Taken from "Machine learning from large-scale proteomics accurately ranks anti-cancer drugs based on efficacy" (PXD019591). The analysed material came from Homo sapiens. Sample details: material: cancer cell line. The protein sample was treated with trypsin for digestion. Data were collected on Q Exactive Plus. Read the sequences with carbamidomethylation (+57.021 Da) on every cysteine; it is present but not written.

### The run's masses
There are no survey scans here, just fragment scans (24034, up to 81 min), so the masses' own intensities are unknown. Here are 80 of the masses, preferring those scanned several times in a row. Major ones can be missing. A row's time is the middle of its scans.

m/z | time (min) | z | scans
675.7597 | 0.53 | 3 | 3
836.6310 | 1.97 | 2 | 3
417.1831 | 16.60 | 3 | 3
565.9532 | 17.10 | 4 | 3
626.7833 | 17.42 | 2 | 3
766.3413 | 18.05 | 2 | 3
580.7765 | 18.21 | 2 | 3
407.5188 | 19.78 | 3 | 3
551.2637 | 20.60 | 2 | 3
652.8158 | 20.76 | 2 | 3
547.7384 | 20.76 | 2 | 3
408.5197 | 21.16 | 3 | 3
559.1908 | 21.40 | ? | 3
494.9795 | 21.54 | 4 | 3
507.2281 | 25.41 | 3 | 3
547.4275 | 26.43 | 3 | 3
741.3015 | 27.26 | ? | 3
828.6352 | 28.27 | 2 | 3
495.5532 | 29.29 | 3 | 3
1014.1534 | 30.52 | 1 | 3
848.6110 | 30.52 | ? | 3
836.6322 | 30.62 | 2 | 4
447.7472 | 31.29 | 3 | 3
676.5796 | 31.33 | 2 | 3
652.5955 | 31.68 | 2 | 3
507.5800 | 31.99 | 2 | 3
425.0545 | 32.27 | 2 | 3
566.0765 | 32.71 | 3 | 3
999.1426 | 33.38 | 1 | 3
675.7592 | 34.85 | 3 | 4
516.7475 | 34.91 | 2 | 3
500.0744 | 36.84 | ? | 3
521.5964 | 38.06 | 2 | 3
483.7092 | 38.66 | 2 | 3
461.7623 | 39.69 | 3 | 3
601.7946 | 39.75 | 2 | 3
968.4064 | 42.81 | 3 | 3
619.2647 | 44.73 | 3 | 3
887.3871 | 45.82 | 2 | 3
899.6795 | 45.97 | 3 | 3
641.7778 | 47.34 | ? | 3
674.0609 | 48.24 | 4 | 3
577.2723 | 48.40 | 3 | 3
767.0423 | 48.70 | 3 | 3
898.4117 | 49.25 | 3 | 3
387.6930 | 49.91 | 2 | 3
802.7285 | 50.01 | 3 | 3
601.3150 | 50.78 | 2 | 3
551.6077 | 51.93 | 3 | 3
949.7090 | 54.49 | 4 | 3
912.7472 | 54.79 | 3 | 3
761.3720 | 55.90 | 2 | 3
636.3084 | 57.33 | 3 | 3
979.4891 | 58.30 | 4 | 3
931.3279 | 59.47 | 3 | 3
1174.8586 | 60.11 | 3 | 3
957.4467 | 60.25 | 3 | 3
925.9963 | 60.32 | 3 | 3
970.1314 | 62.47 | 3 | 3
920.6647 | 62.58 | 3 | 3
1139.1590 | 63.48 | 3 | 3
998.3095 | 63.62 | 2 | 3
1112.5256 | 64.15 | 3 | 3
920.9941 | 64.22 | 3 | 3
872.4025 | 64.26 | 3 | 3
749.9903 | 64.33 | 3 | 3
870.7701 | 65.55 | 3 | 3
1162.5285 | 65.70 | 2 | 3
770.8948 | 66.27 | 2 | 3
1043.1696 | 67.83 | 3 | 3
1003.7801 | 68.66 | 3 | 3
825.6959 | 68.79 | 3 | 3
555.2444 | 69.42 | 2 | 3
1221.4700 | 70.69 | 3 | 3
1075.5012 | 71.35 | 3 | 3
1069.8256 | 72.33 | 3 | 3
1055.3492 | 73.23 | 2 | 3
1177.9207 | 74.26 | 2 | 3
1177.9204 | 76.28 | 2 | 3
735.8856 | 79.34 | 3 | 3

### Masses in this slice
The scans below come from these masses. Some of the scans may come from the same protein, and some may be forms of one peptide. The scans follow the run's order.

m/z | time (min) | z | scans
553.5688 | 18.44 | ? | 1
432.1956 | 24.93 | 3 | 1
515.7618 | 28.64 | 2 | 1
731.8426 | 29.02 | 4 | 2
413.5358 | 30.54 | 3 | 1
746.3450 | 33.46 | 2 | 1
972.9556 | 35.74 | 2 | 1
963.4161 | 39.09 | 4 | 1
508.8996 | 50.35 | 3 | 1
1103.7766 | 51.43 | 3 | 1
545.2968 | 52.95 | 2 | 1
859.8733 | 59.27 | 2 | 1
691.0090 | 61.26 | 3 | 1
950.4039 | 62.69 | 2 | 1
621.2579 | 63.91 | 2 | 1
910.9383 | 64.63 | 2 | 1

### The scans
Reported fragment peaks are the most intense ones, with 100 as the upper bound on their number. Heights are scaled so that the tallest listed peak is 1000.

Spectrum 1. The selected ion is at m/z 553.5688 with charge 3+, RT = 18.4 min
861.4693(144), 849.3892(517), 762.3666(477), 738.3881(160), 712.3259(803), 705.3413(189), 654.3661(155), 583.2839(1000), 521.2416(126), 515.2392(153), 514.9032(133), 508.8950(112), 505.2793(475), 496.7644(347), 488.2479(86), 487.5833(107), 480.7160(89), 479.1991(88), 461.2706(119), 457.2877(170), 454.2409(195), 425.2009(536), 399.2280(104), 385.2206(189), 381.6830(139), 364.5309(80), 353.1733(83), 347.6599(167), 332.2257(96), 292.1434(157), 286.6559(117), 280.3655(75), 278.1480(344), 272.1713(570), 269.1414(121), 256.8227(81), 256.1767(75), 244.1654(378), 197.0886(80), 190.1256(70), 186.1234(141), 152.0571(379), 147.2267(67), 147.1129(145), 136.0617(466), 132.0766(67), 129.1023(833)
Annotation: y1-18 129.1023, y1 147.1129, internal GK 186.1234, b2 256.1767, y5-18^2 286.6559, b5-98^2 292.1434, y3 332.2257, y6^2 353.1733, y7^2 381.6830, b3 385.2206, y8^2 425.2009, b4-98 454.2409, y4 461.2706, y9-18^2 480.7160, b5-98 583.2839, y6 705.3413, b6-98 712.3259, y7 762.3666, y8 849.3892
Candidate sequences:
#1 RVES(+79.97)EESGDEEGKK - confident, 99%
From: Protein phosphatase 1 regulatory subunit 7 (PPP1R7, Q15435)

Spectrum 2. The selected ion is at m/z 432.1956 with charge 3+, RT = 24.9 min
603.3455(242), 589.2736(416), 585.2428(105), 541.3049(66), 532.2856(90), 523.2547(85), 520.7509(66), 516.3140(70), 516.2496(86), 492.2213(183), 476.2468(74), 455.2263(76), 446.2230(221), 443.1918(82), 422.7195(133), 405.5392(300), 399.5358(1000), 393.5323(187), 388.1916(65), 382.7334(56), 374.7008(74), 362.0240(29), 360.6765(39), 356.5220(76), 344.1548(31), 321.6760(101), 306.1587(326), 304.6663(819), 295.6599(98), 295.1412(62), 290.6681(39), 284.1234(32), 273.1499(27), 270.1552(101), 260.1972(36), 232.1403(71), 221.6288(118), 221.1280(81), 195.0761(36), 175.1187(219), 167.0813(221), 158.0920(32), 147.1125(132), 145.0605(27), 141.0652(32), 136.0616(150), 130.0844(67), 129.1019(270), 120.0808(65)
Annotation: y1-17 158.0920, y1 175.1187, b3^2 221.6288, b4^2 270.1552, internal PGE 284.1234, y5^2 295.1412, b5-98^2 304.6663, y2 306.1587, prec-98^3 399.5358, b8-98^2 446.2230, y4 492.2213, y5 589.2736
Candidate sequences:
#1 ERRPS(+79.97)PGEMR - confident, 99%
From: Phostensin (PPP1R18, Q6NYC8)

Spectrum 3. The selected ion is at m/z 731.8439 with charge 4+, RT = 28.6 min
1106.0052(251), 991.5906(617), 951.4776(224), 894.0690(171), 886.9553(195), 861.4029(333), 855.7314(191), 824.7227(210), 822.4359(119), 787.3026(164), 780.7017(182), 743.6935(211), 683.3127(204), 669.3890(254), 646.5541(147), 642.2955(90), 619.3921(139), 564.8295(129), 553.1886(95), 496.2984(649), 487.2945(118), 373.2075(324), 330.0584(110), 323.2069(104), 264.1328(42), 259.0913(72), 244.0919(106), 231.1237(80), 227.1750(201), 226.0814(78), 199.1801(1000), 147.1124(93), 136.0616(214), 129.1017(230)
Annotation: y1-18 129.1017, y1 147.1124, a2 199.1801, b2 227.1750, internal QD 244.0919, internal EE 259.0913, internal PPK 323.2069, y3 373.2075, y9-18^2 487.2945, y9^2 496.2984, y10^2 564.8295, internal PPKPAK 619.3921, y6 669.3890, y14^2 822.4359, y15^2 886.9553, y16^2 951.4776, y9 991.5906
Candidate sequences:
#1 LIQDQS(+79.97)EEEEEEEKHPPKPAKPEK - fairly confident, 90%
From: ATP-binding cassette sub-family F member 1 (ABCF1, Q8NE71)

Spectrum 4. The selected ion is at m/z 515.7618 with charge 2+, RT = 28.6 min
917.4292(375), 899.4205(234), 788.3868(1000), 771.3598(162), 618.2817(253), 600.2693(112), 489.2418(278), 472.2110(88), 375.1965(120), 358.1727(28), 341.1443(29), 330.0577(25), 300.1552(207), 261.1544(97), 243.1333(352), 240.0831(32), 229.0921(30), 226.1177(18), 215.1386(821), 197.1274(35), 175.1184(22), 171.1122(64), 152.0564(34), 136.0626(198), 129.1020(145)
Annotation: y1-18 129.1020, internal GL 171.1122, a2 215.1386, internal NN 229.0921, b2 243.1333, y2 261.1544, b3 300.1552, y3-17 358.1727, y3 375.1965, y4-17 472.2110, y4 489.2418, y5-18 600.2693, y5 618.2817, y7-17 771.3598, y7 788.3868, y8-18 899.4205, y8 917.4292
Candidate sequences:
#1 IEGLENNNK - confident, 99%
From: Protein phosphatase 1 regulatory subunit 7 (PPP1R7, Q15435)

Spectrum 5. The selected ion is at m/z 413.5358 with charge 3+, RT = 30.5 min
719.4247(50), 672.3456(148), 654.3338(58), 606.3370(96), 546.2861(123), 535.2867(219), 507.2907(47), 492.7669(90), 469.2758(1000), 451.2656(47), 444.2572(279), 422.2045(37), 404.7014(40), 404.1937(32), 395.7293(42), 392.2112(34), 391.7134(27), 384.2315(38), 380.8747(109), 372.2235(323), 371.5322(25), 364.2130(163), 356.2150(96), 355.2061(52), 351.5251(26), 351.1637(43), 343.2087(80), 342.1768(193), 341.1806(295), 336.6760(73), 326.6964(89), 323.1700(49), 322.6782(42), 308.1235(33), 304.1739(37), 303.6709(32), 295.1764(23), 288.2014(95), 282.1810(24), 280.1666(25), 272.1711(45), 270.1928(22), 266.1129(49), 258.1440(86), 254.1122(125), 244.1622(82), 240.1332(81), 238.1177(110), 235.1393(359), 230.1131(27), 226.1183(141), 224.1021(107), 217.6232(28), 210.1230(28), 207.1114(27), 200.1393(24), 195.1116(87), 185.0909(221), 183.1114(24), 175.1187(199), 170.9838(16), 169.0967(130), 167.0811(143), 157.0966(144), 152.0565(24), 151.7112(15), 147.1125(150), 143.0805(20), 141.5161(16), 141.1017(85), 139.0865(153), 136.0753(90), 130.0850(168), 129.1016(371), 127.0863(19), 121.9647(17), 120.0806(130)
Annotation: y1-18 129.1016, y1-17 130.0850, internal PA-28 141.1017, y1 147.1125, internal PS-28 157.0966, b2-98 167.0811, internal PA 169.0967, internal PS 185.0909, internal PP 195.1116, internal PQ 226.1183, y4^2 235.1393, b3-98 254.1122, y2-17 258.1440, internal PAL 282.1810, y5^2 303.6709, internal PPQ 323.1700, b7-98^2 336.6760, b4-98 351.1637, y3 372.2235, prec-98^3 380.8747, y7^2 395.7293, b5-98 422.2045, y8^2 444.2572, y4-18 451.2656, y4 469.2758, b6-98 535.2867, y5 606.3370, b7-98 672.3456, y6 719.4247
Candidate sequences:
#1 S(+79.97)PSPALHPPQK - leaning, 65%
#2 SPS(+79.97)PALHPPQK - doubtful, 35%
The fragments leave the site open.
From: 3'-5' RNA helicase YTHDC2 (YTHDC2, Q9H6S0)

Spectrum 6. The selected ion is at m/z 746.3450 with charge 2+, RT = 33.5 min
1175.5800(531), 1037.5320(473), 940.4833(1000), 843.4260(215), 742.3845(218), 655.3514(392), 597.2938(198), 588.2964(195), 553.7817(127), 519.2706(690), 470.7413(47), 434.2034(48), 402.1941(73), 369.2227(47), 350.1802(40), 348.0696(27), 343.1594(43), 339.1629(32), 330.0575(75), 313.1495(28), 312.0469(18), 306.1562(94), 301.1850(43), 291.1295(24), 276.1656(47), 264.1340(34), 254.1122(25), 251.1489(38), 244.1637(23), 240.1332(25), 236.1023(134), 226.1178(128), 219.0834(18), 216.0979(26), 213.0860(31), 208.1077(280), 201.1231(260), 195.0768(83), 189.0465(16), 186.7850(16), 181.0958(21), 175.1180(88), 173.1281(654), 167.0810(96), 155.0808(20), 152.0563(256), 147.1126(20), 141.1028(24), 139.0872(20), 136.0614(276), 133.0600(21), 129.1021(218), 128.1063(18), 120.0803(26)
Annotation: internal PG 155.0808, a2 173.1281, b2 201.1231, internal GSA 216.0979, internal PGSA 313.1495, y5 402.1941, y10^2 470.7413, y11^2 519.2706, y12-98^2 553.7817, y13-98^2 597.2938, y7 655.3514, y8 742.3845, y9 843.4260, y10 940.4833, y11 1037.5320
Candidate sequences:
#1 TVSS(+79.97)PPTSPRPGSAA - fairly confident, 90%
#2 TVS(+79.97)SPPTSPRPGSAA - doubtful, 5%
The fragments leave the site open.
From: Signal recognition particle subunit SRP72 (SRP72, O76094)

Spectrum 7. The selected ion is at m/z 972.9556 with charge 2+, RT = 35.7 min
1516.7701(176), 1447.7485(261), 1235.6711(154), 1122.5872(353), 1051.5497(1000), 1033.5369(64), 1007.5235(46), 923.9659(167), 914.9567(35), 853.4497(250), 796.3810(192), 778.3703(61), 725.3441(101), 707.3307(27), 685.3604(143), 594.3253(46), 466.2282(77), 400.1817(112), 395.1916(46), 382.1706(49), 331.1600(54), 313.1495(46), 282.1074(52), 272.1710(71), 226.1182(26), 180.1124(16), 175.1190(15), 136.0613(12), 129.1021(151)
Annotation: y1 175.1190, internal PQ 226.1182, y2 272.1710, b3-18 313.1495, b3 331.1600, b4-98 400.1817, y6 685.3604, b7-98 725.3441, b8-98 796.3810, y8 853.4497, prec-98^2 923.9659, y10-18 1033.5369, y10 1051.5497, y11 1122.5872, y12 1235.6711, y14 1447.7485, y15-98 1516.7701
Candidate sequences:
#1 SDKS(+79.97)PDLAPTPAPQSTPR - confident, 99%
From: Eukaryotic translation initiation factor 2A (EIF2A, Q9BY44)

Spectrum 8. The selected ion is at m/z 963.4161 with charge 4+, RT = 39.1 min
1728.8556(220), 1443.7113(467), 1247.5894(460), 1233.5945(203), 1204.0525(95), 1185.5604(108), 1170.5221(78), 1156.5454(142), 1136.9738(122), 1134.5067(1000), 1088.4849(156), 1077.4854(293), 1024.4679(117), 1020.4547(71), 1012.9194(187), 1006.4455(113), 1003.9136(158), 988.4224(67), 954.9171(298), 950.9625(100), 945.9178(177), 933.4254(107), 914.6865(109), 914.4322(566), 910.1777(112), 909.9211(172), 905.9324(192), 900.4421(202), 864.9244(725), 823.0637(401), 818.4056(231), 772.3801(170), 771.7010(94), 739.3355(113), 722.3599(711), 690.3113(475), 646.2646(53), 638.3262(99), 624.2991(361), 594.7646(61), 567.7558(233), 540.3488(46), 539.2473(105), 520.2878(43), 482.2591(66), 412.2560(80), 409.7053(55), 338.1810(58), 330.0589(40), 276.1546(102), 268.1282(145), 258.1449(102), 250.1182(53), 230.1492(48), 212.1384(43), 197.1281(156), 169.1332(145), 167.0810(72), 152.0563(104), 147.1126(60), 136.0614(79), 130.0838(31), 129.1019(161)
Annotation: y1-18 129.1019, y1-17 130.0838, y1 147.1126, internal PV-28 169.1332, internal PV 197.1281, b2-18 212.1384, b2 230.1492, y2-18 258.1449, y2 276.1546, y7^2 409.7053, b4-98 412.2560, internal PSTPV 482.2591, y10^2 539.2473, b5-98 540.3488, y11^2 567.7558, y12^2 624.2991, b5 638.3262, y6 690.3113, y14^2 722.3599, y24^3 771.7010, y7 818.4056, y26^3 823.0637, y17^2 864.9244, y18^2 900.4421, y8 933.4254, y19^2 950.9625, b20-98^2 1012.9194, y9 1020.4547, y10 1077.4854, y11 1134.5067, y25^2 1185.5604, y12 1247.5894, y14 1443.7113, y17 1728.8556
Candidate sequences:
#1 KTS(+79.97)IKSHMS(+79.97)GS(+79.97)PGPGGSNTAPSTPVIGGSDKPGMEEK - doubtful, 30%
#2 KTS(+79.97)IKS(+79.97)HMSGS(+79.97)PGPGGSNTAPSTPVIGGSDKPGMEEK - doubtful, 25%
#3 KTS(+79.97)IKSHMSGS(+79.97)PGPGGS(+79.97)NTAPSTPVIGGSDKPGMEEK - doubtful, 10%
#4 KTS(+79.97)IKS(+79.97)HMS(+79.97)GSPGPGGSNTAPSTPVIGGSDKPGMEEK - doubtful, 5%
The fragments leave the site open.
From: Extended synaptotagmin-2 (ESYT2, A0FGR8), if the peptide is right

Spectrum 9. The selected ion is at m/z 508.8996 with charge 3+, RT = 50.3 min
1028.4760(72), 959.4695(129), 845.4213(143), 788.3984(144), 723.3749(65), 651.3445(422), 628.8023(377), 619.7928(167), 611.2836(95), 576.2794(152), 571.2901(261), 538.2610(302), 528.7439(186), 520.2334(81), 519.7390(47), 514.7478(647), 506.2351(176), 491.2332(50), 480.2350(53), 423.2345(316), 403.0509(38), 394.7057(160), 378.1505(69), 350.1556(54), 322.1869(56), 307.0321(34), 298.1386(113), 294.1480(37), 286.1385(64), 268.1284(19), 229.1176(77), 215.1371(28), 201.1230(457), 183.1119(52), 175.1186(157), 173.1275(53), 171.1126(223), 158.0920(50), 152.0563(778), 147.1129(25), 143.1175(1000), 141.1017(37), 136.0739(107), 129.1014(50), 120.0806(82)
Annotation: imm(F) 120.0806, a2 143.1175, y1-17 158.0920, b2 171.1126, y1 175.1186, internal LD-28 201.1230, internal LD 229.1176, b3-18 268.1284, b3 286.1385, y2 322.1869, y6^2 394.7057, y3 423.2345, y8^2 480.2350, y9-98^2 514.7478, y4 538.2610, y10-98^2 571.2901, y11-98^2 628.8023, y5 651.3445, y6 788.3984, y7 845.4213, y8 959.4695
Candidate sequences:
#1 GLDLS(+79.97)NGHLDTFR - confident, 99%
From: Zinc finger and BTB domain-containing protein 7B (ZBTB7B, O15156)

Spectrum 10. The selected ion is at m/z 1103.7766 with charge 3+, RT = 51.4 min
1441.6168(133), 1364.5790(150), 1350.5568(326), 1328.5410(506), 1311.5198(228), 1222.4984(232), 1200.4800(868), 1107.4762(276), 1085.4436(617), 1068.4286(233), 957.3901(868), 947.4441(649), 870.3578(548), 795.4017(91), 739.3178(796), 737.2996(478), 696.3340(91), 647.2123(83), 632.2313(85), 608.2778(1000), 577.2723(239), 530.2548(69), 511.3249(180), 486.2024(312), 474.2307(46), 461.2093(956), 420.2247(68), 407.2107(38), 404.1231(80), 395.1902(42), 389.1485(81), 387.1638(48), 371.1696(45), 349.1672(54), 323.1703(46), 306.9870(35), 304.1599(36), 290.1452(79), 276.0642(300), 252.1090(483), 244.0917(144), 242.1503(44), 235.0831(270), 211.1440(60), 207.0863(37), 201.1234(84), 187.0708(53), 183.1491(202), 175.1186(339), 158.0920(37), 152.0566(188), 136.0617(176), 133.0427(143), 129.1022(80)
Annotation: imm(C(cam)) 133.0427, y1-17 158.0920, y1 175.1186, internal PL-28 183.1491, internal GE 187.0708, internal PL 211.1440, b2-17 235.0831, internal LQ 242.1503, internal DQ 244.0917, b2 252.1090, internal DC 276.0642, y2 290.1452, y3-17 387.1638, internal LDC 389.1485, internal CDQ 404.1231, y4 461.2093, internal PLDC 486.2024, b5 577.2723, y5 608.2778, internal PLDCPI 696.3340, b6 737.2996, y6 739.3178, y7 870.3578, b8 947.4441, y8 957.3901, y9-17 1068.4286, y9 1085.4436, b9 1107.4762, y10 1200.4800, b10 1222.4984, y11 1328.5410, b11 1350.5568, y12 1441.6168
Candidate sequences:
#1 NHPLDCPICDQGGECDLQDQSMMFGNDR - confident, 99%
From: NADH-ubiquinone oxidoreductase 75 kDa subunit, mitochondrial (NDUFS1, P28331)

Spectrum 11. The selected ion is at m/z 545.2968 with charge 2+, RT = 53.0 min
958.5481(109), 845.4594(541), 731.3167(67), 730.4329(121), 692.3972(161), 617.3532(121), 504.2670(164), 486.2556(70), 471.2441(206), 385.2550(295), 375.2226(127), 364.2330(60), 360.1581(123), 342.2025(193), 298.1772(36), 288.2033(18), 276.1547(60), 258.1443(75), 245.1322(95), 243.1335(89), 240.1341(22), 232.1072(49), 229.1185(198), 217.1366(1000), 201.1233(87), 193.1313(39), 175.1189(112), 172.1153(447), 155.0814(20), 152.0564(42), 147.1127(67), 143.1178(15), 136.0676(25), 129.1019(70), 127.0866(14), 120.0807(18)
Annotation: y1-18 129.1019, y1 147.1127, internal ID-28 201.1233, a2 217.1366, internal ID 229.1185, internal IE 243.1335, b2 245.1322, y2-18 258.1443, y2 276.1547, internal IDL 342.2025, b3 360.1581, y3 375.2226, internal DLIE 471.2441, y4-18 486.2556, y4 504.2670, y5 617.3532, y6 730.4329, y7 845.4594, y8 958.5481
Candidate sequences:
#1 MIDLIEVEK - confident, 99%
From: Extended synaptotagmin-2 (ESYT2, A0FGR8)

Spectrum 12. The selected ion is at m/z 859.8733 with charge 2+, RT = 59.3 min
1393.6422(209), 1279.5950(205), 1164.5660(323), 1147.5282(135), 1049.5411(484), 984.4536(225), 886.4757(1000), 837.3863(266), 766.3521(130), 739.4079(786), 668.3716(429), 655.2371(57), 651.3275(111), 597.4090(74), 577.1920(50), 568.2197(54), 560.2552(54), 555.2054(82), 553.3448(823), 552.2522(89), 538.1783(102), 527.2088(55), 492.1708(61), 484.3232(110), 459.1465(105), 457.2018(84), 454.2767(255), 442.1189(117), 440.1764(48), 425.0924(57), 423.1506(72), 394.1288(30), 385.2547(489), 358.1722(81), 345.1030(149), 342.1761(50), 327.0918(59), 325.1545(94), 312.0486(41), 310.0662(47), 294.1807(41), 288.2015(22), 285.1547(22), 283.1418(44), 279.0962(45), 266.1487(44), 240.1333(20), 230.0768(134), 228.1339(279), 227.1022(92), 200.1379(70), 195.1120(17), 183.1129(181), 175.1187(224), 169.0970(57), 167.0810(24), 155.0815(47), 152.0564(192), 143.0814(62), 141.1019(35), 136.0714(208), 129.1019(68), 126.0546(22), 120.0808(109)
Annotation: imm(F) 120.0808, y1 175.1187, a2 200.1379, b2 228.1339, internal ND 230.0768, internal DY 279.0962, y2 288.2015, b3-17 325.1545, b3 342.1761, internal NDD 345.1030, y3 385.2547, b4-17 440.1764, y4-98 454.2767, b4 457.2018, internal NNDD 459.1465, y4 552.2522, y5-98 553.3448, b5-17 555.2054, y5 651.3275, y6-98 668.3716, y7-98 739.4079, y6 766.3521, y7 837.3863, y8-98 886.4757, y8 984.4536, y9-98 1049.5411, y9 1147.5282, y10-98 1164.5660, y11-98 1279.5950, y12-98 1393.6422
Candidate sequences:
#1 LNNDDYFADVS(+79.97)PLR - confident, 99%
From: Lysine-rich nucleolar protein 1 (KNOP1, Q1ED39)

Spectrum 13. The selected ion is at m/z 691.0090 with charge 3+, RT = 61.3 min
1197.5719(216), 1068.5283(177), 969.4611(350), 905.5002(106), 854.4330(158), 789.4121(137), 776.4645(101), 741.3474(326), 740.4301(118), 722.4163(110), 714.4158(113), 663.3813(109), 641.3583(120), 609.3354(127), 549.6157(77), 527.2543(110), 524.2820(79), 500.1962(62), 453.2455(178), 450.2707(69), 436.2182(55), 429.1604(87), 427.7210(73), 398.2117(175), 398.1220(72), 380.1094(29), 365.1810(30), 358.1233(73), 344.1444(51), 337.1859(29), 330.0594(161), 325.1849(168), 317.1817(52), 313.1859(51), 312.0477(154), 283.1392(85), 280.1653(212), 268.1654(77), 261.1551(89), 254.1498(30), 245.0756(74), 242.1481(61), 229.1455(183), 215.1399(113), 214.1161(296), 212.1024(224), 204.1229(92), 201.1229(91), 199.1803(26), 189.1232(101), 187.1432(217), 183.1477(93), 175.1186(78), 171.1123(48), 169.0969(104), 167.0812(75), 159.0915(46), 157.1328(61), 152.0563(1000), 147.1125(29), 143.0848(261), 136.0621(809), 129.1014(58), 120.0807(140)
Annotation: nothing assigned
Candidate sequences: no confident match

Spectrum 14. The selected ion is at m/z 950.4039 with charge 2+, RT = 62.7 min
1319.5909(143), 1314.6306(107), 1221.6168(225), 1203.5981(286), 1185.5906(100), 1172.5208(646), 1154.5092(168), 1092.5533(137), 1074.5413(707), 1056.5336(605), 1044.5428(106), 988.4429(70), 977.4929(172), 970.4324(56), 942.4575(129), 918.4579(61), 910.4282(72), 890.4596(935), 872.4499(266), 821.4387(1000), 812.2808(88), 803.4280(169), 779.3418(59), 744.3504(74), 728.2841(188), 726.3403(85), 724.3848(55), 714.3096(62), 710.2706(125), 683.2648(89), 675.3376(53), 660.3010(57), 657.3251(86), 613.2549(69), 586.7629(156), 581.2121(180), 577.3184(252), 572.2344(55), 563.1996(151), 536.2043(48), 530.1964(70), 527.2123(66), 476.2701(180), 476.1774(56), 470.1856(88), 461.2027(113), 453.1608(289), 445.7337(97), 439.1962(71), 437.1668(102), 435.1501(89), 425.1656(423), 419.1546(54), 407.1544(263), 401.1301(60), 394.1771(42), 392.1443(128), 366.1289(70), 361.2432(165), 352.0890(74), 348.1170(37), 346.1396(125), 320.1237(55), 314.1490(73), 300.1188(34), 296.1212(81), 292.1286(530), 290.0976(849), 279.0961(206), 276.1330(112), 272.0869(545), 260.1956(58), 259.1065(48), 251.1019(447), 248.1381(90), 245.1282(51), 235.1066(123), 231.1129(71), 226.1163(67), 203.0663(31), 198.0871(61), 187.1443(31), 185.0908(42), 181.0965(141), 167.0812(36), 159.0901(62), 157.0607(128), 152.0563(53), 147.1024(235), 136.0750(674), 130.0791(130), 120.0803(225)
Annotation: imm(F) 120.0803, imm(Y) 136.0750, b2-18 157.0607, internal PS-18 167.0812, internal PS 185.0908, internal SD 203.0663, internal FP 245.1282, internal QF-28 248.1381, internal DY-28 251.1019, y2 260.1956, b3-18 272.0869, internal QF 276.1330, internal DY 279.0961, b3 290.0976, internal YQ 292.1286, internal SDY-18 348.1170, internal PSS(+79.97) 352.0890, y3 361.2432, internal SDY 366.1289, internal DYQ 407.1544, a4 425.1656, b4-18 435.1501, internal YQF 439.1962, y8-98^2 445.7337, b4 453.1608, internal PFTD 461.2027, y4 476.2701, y5 577.3184, y10^2 586.7629, y11^2 660.3010, y12-98^2 675.3376, b6-18 710.2706, y6 724.3848, b6 728.2841, y7-18 803.4280, y7 821.4387, y8-98 890.4596, y8-18 970.4324, y9-98 977.4929, y8 988.4429, y10-98 1074.5413, y10-18 1154.5092, y10 1172.5208, y11-98 1221.6168, y11 1319.5909
Candidate sequences:
#1 SSDYQFPSS(+79.97)PFTDTLK - confident, 99%
From: Protein TASOR (TASOR, Q9UK61)

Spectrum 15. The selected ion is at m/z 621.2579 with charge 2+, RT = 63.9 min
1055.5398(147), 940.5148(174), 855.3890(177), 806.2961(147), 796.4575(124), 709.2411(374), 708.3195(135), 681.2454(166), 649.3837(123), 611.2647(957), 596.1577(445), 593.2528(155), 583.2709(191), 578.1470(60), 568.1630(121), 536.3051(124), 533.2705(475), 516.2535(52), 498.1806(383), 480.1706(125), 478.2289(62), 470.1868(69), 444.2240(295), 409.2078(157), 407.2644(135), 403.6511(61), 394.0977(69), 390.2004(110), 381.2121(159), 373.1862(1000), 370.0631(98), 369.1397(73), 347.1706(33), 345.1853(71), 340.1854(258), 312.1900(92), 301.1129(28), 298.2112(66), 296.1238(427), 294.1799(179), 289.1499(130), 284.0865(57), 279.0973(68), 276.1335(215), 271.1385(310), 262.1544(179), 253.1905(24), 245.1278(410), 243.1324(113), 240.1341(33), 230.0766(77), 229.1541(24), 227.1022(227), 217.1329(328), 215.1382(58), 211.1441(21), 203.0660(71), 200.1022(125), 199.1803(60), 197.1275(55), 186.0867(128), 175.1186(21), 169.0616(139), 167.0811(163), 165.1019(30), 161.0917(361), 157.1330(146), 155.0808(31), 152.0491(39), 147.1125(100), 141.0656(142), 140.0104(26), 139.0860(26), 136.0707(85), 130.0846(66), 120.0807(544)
Annotation: imm(F) 120.0807, y2 161.0917, b2 203.0660, y3-18 271.1385, y3 289.1499, internal PEI 340.1854, internal FQA 347.1706, b4-98 369.1397, b3 370.0631, internal PFQ 373.1862, internal S(+79.97)PE 394.0977, internal PFQA 444.2240, b5-98 498.1806, y5 533.2705, a5 568.1630, b5-18 578.1470, b5 596.1577, b6-98 611.2647, a6 681.2454, b7-98 708.3195, b6 709.2411, b7 806.2961, b8-98 855.3890
Candidate sequences:
#1 SDS(+79.97)PEIPFQAA - fairly confident, 95%
From: TP53-binding protein 1 (TP53BP1, Q12888)

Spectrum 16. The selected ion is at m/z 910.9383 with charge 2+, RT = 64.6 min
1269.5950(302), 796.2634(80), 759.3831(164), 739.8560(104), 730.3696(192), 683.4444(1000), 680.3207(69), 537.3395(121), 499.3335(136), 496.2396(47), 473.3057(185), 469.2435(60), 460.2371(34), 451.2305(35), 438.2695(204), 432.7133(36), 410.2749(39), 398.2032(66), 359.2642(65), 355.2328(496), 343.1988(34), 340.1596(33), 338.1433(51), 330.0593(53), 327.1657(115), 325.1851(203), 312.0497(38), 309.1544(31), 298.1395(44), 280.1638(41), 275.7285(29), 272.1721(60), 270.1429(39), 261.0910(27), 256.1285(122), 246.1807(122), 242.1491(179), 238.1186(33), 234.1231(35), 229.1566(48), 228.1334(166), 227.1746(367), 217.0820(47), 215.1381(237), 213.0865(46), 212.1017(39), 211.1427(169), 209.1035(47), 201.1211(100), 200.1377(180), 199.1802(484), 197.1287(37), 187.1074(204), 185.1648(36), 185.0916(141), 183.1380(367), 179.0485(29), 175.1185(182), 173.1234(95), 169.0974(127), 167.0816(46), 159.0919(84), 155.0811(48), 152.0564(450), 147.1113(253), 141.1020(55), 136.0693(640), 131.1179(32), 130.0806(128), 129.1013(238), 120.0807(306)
Annotation: y1-18 129.1013, y1 147.1113, a2 199.1802, b2 227.1746, y2-17 229.1566, y2 246.1807, internal PLN 325.1851, b3 355.2328, y3 359.2642, internal PLNL 438.2695, y4 473.3057, internal PLNLV 537.3395, y6 683.4444, y12-98 1269.5950
Candidate sequences:
#1 ILQVDDDS(+79.97)GDPLNLVK - confident, 99%
From: Zinc finger protein 318 (ZNF318, Q5VUA4)

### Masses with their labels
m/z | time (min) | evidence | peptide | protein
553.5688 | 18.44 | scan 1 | RVES(+79.97)EESGDEEGKK | PPP1R7
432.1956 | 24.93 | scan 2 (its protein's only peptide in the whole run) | ERRPS(+79.97)PGEMR | PPP1R18 (rests on one peptide)
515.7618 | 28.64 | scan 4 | IEGLENNNK | PPP1R7
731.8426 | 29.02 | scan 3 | LIQDQS(+79.97)EEEEEEEKHPPKPAKPEK | ABCF1
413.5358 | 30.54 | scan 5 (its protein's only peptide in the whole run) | S(+79.97)PSPALHPPQK (site uncertain) | YTHDC2 (rests on one peptide)
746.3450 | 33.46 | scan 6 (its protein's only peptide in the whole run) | TVSS(+79.97)PPTSPRPGSAA (site uncertain) | SRP72 (rests on one peptide)
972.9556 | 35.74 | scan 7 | SDKS(+79.97)PDLAPTPAPQSTPR | EIF2A
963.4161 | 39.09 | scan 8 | KTS(+79.97)IKSHMS(+79.97)GS(+79.97)PGPGGSNTAPSTPVIGGSDKPGMEEK (only a guess) | ESYT2, if the peptide is right
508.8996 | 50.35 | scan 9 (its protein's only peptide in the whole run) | GLDLS(+79.97)NGHLDTFR | ZBTB7B (rests on one peptide)
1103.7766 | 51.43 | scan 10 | NHPLDCPICDQGGECDLQDQSMMFGNDR | NDUFS1
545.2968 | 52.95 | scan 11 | MIDLIEVEK | ESYT2
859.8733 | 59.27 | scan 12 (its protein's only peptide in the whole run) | LNNDDYFADVS(+79.97)PLR | KNOP1 (rests on one peptide)
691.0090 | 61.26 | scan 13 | unknown | -
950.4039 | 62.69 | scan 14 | SSDYQFPSS(+79.97)PFTDTLK | TASOR
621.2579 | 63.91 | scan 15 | SDS(+79.97)PEIPFQAA | TP53BP1
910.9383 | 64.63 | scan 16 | ILQVDDDS(+79.97)GDPLNLVK | ZNF318

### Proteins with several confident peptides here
- Scans 1 and 4: 2 peptides of Protein phosphatase 1 regulatory subunit 7 (PPP1R7, Q15435). These scans cover residues 21-34 and 267-275 of its 360 residues.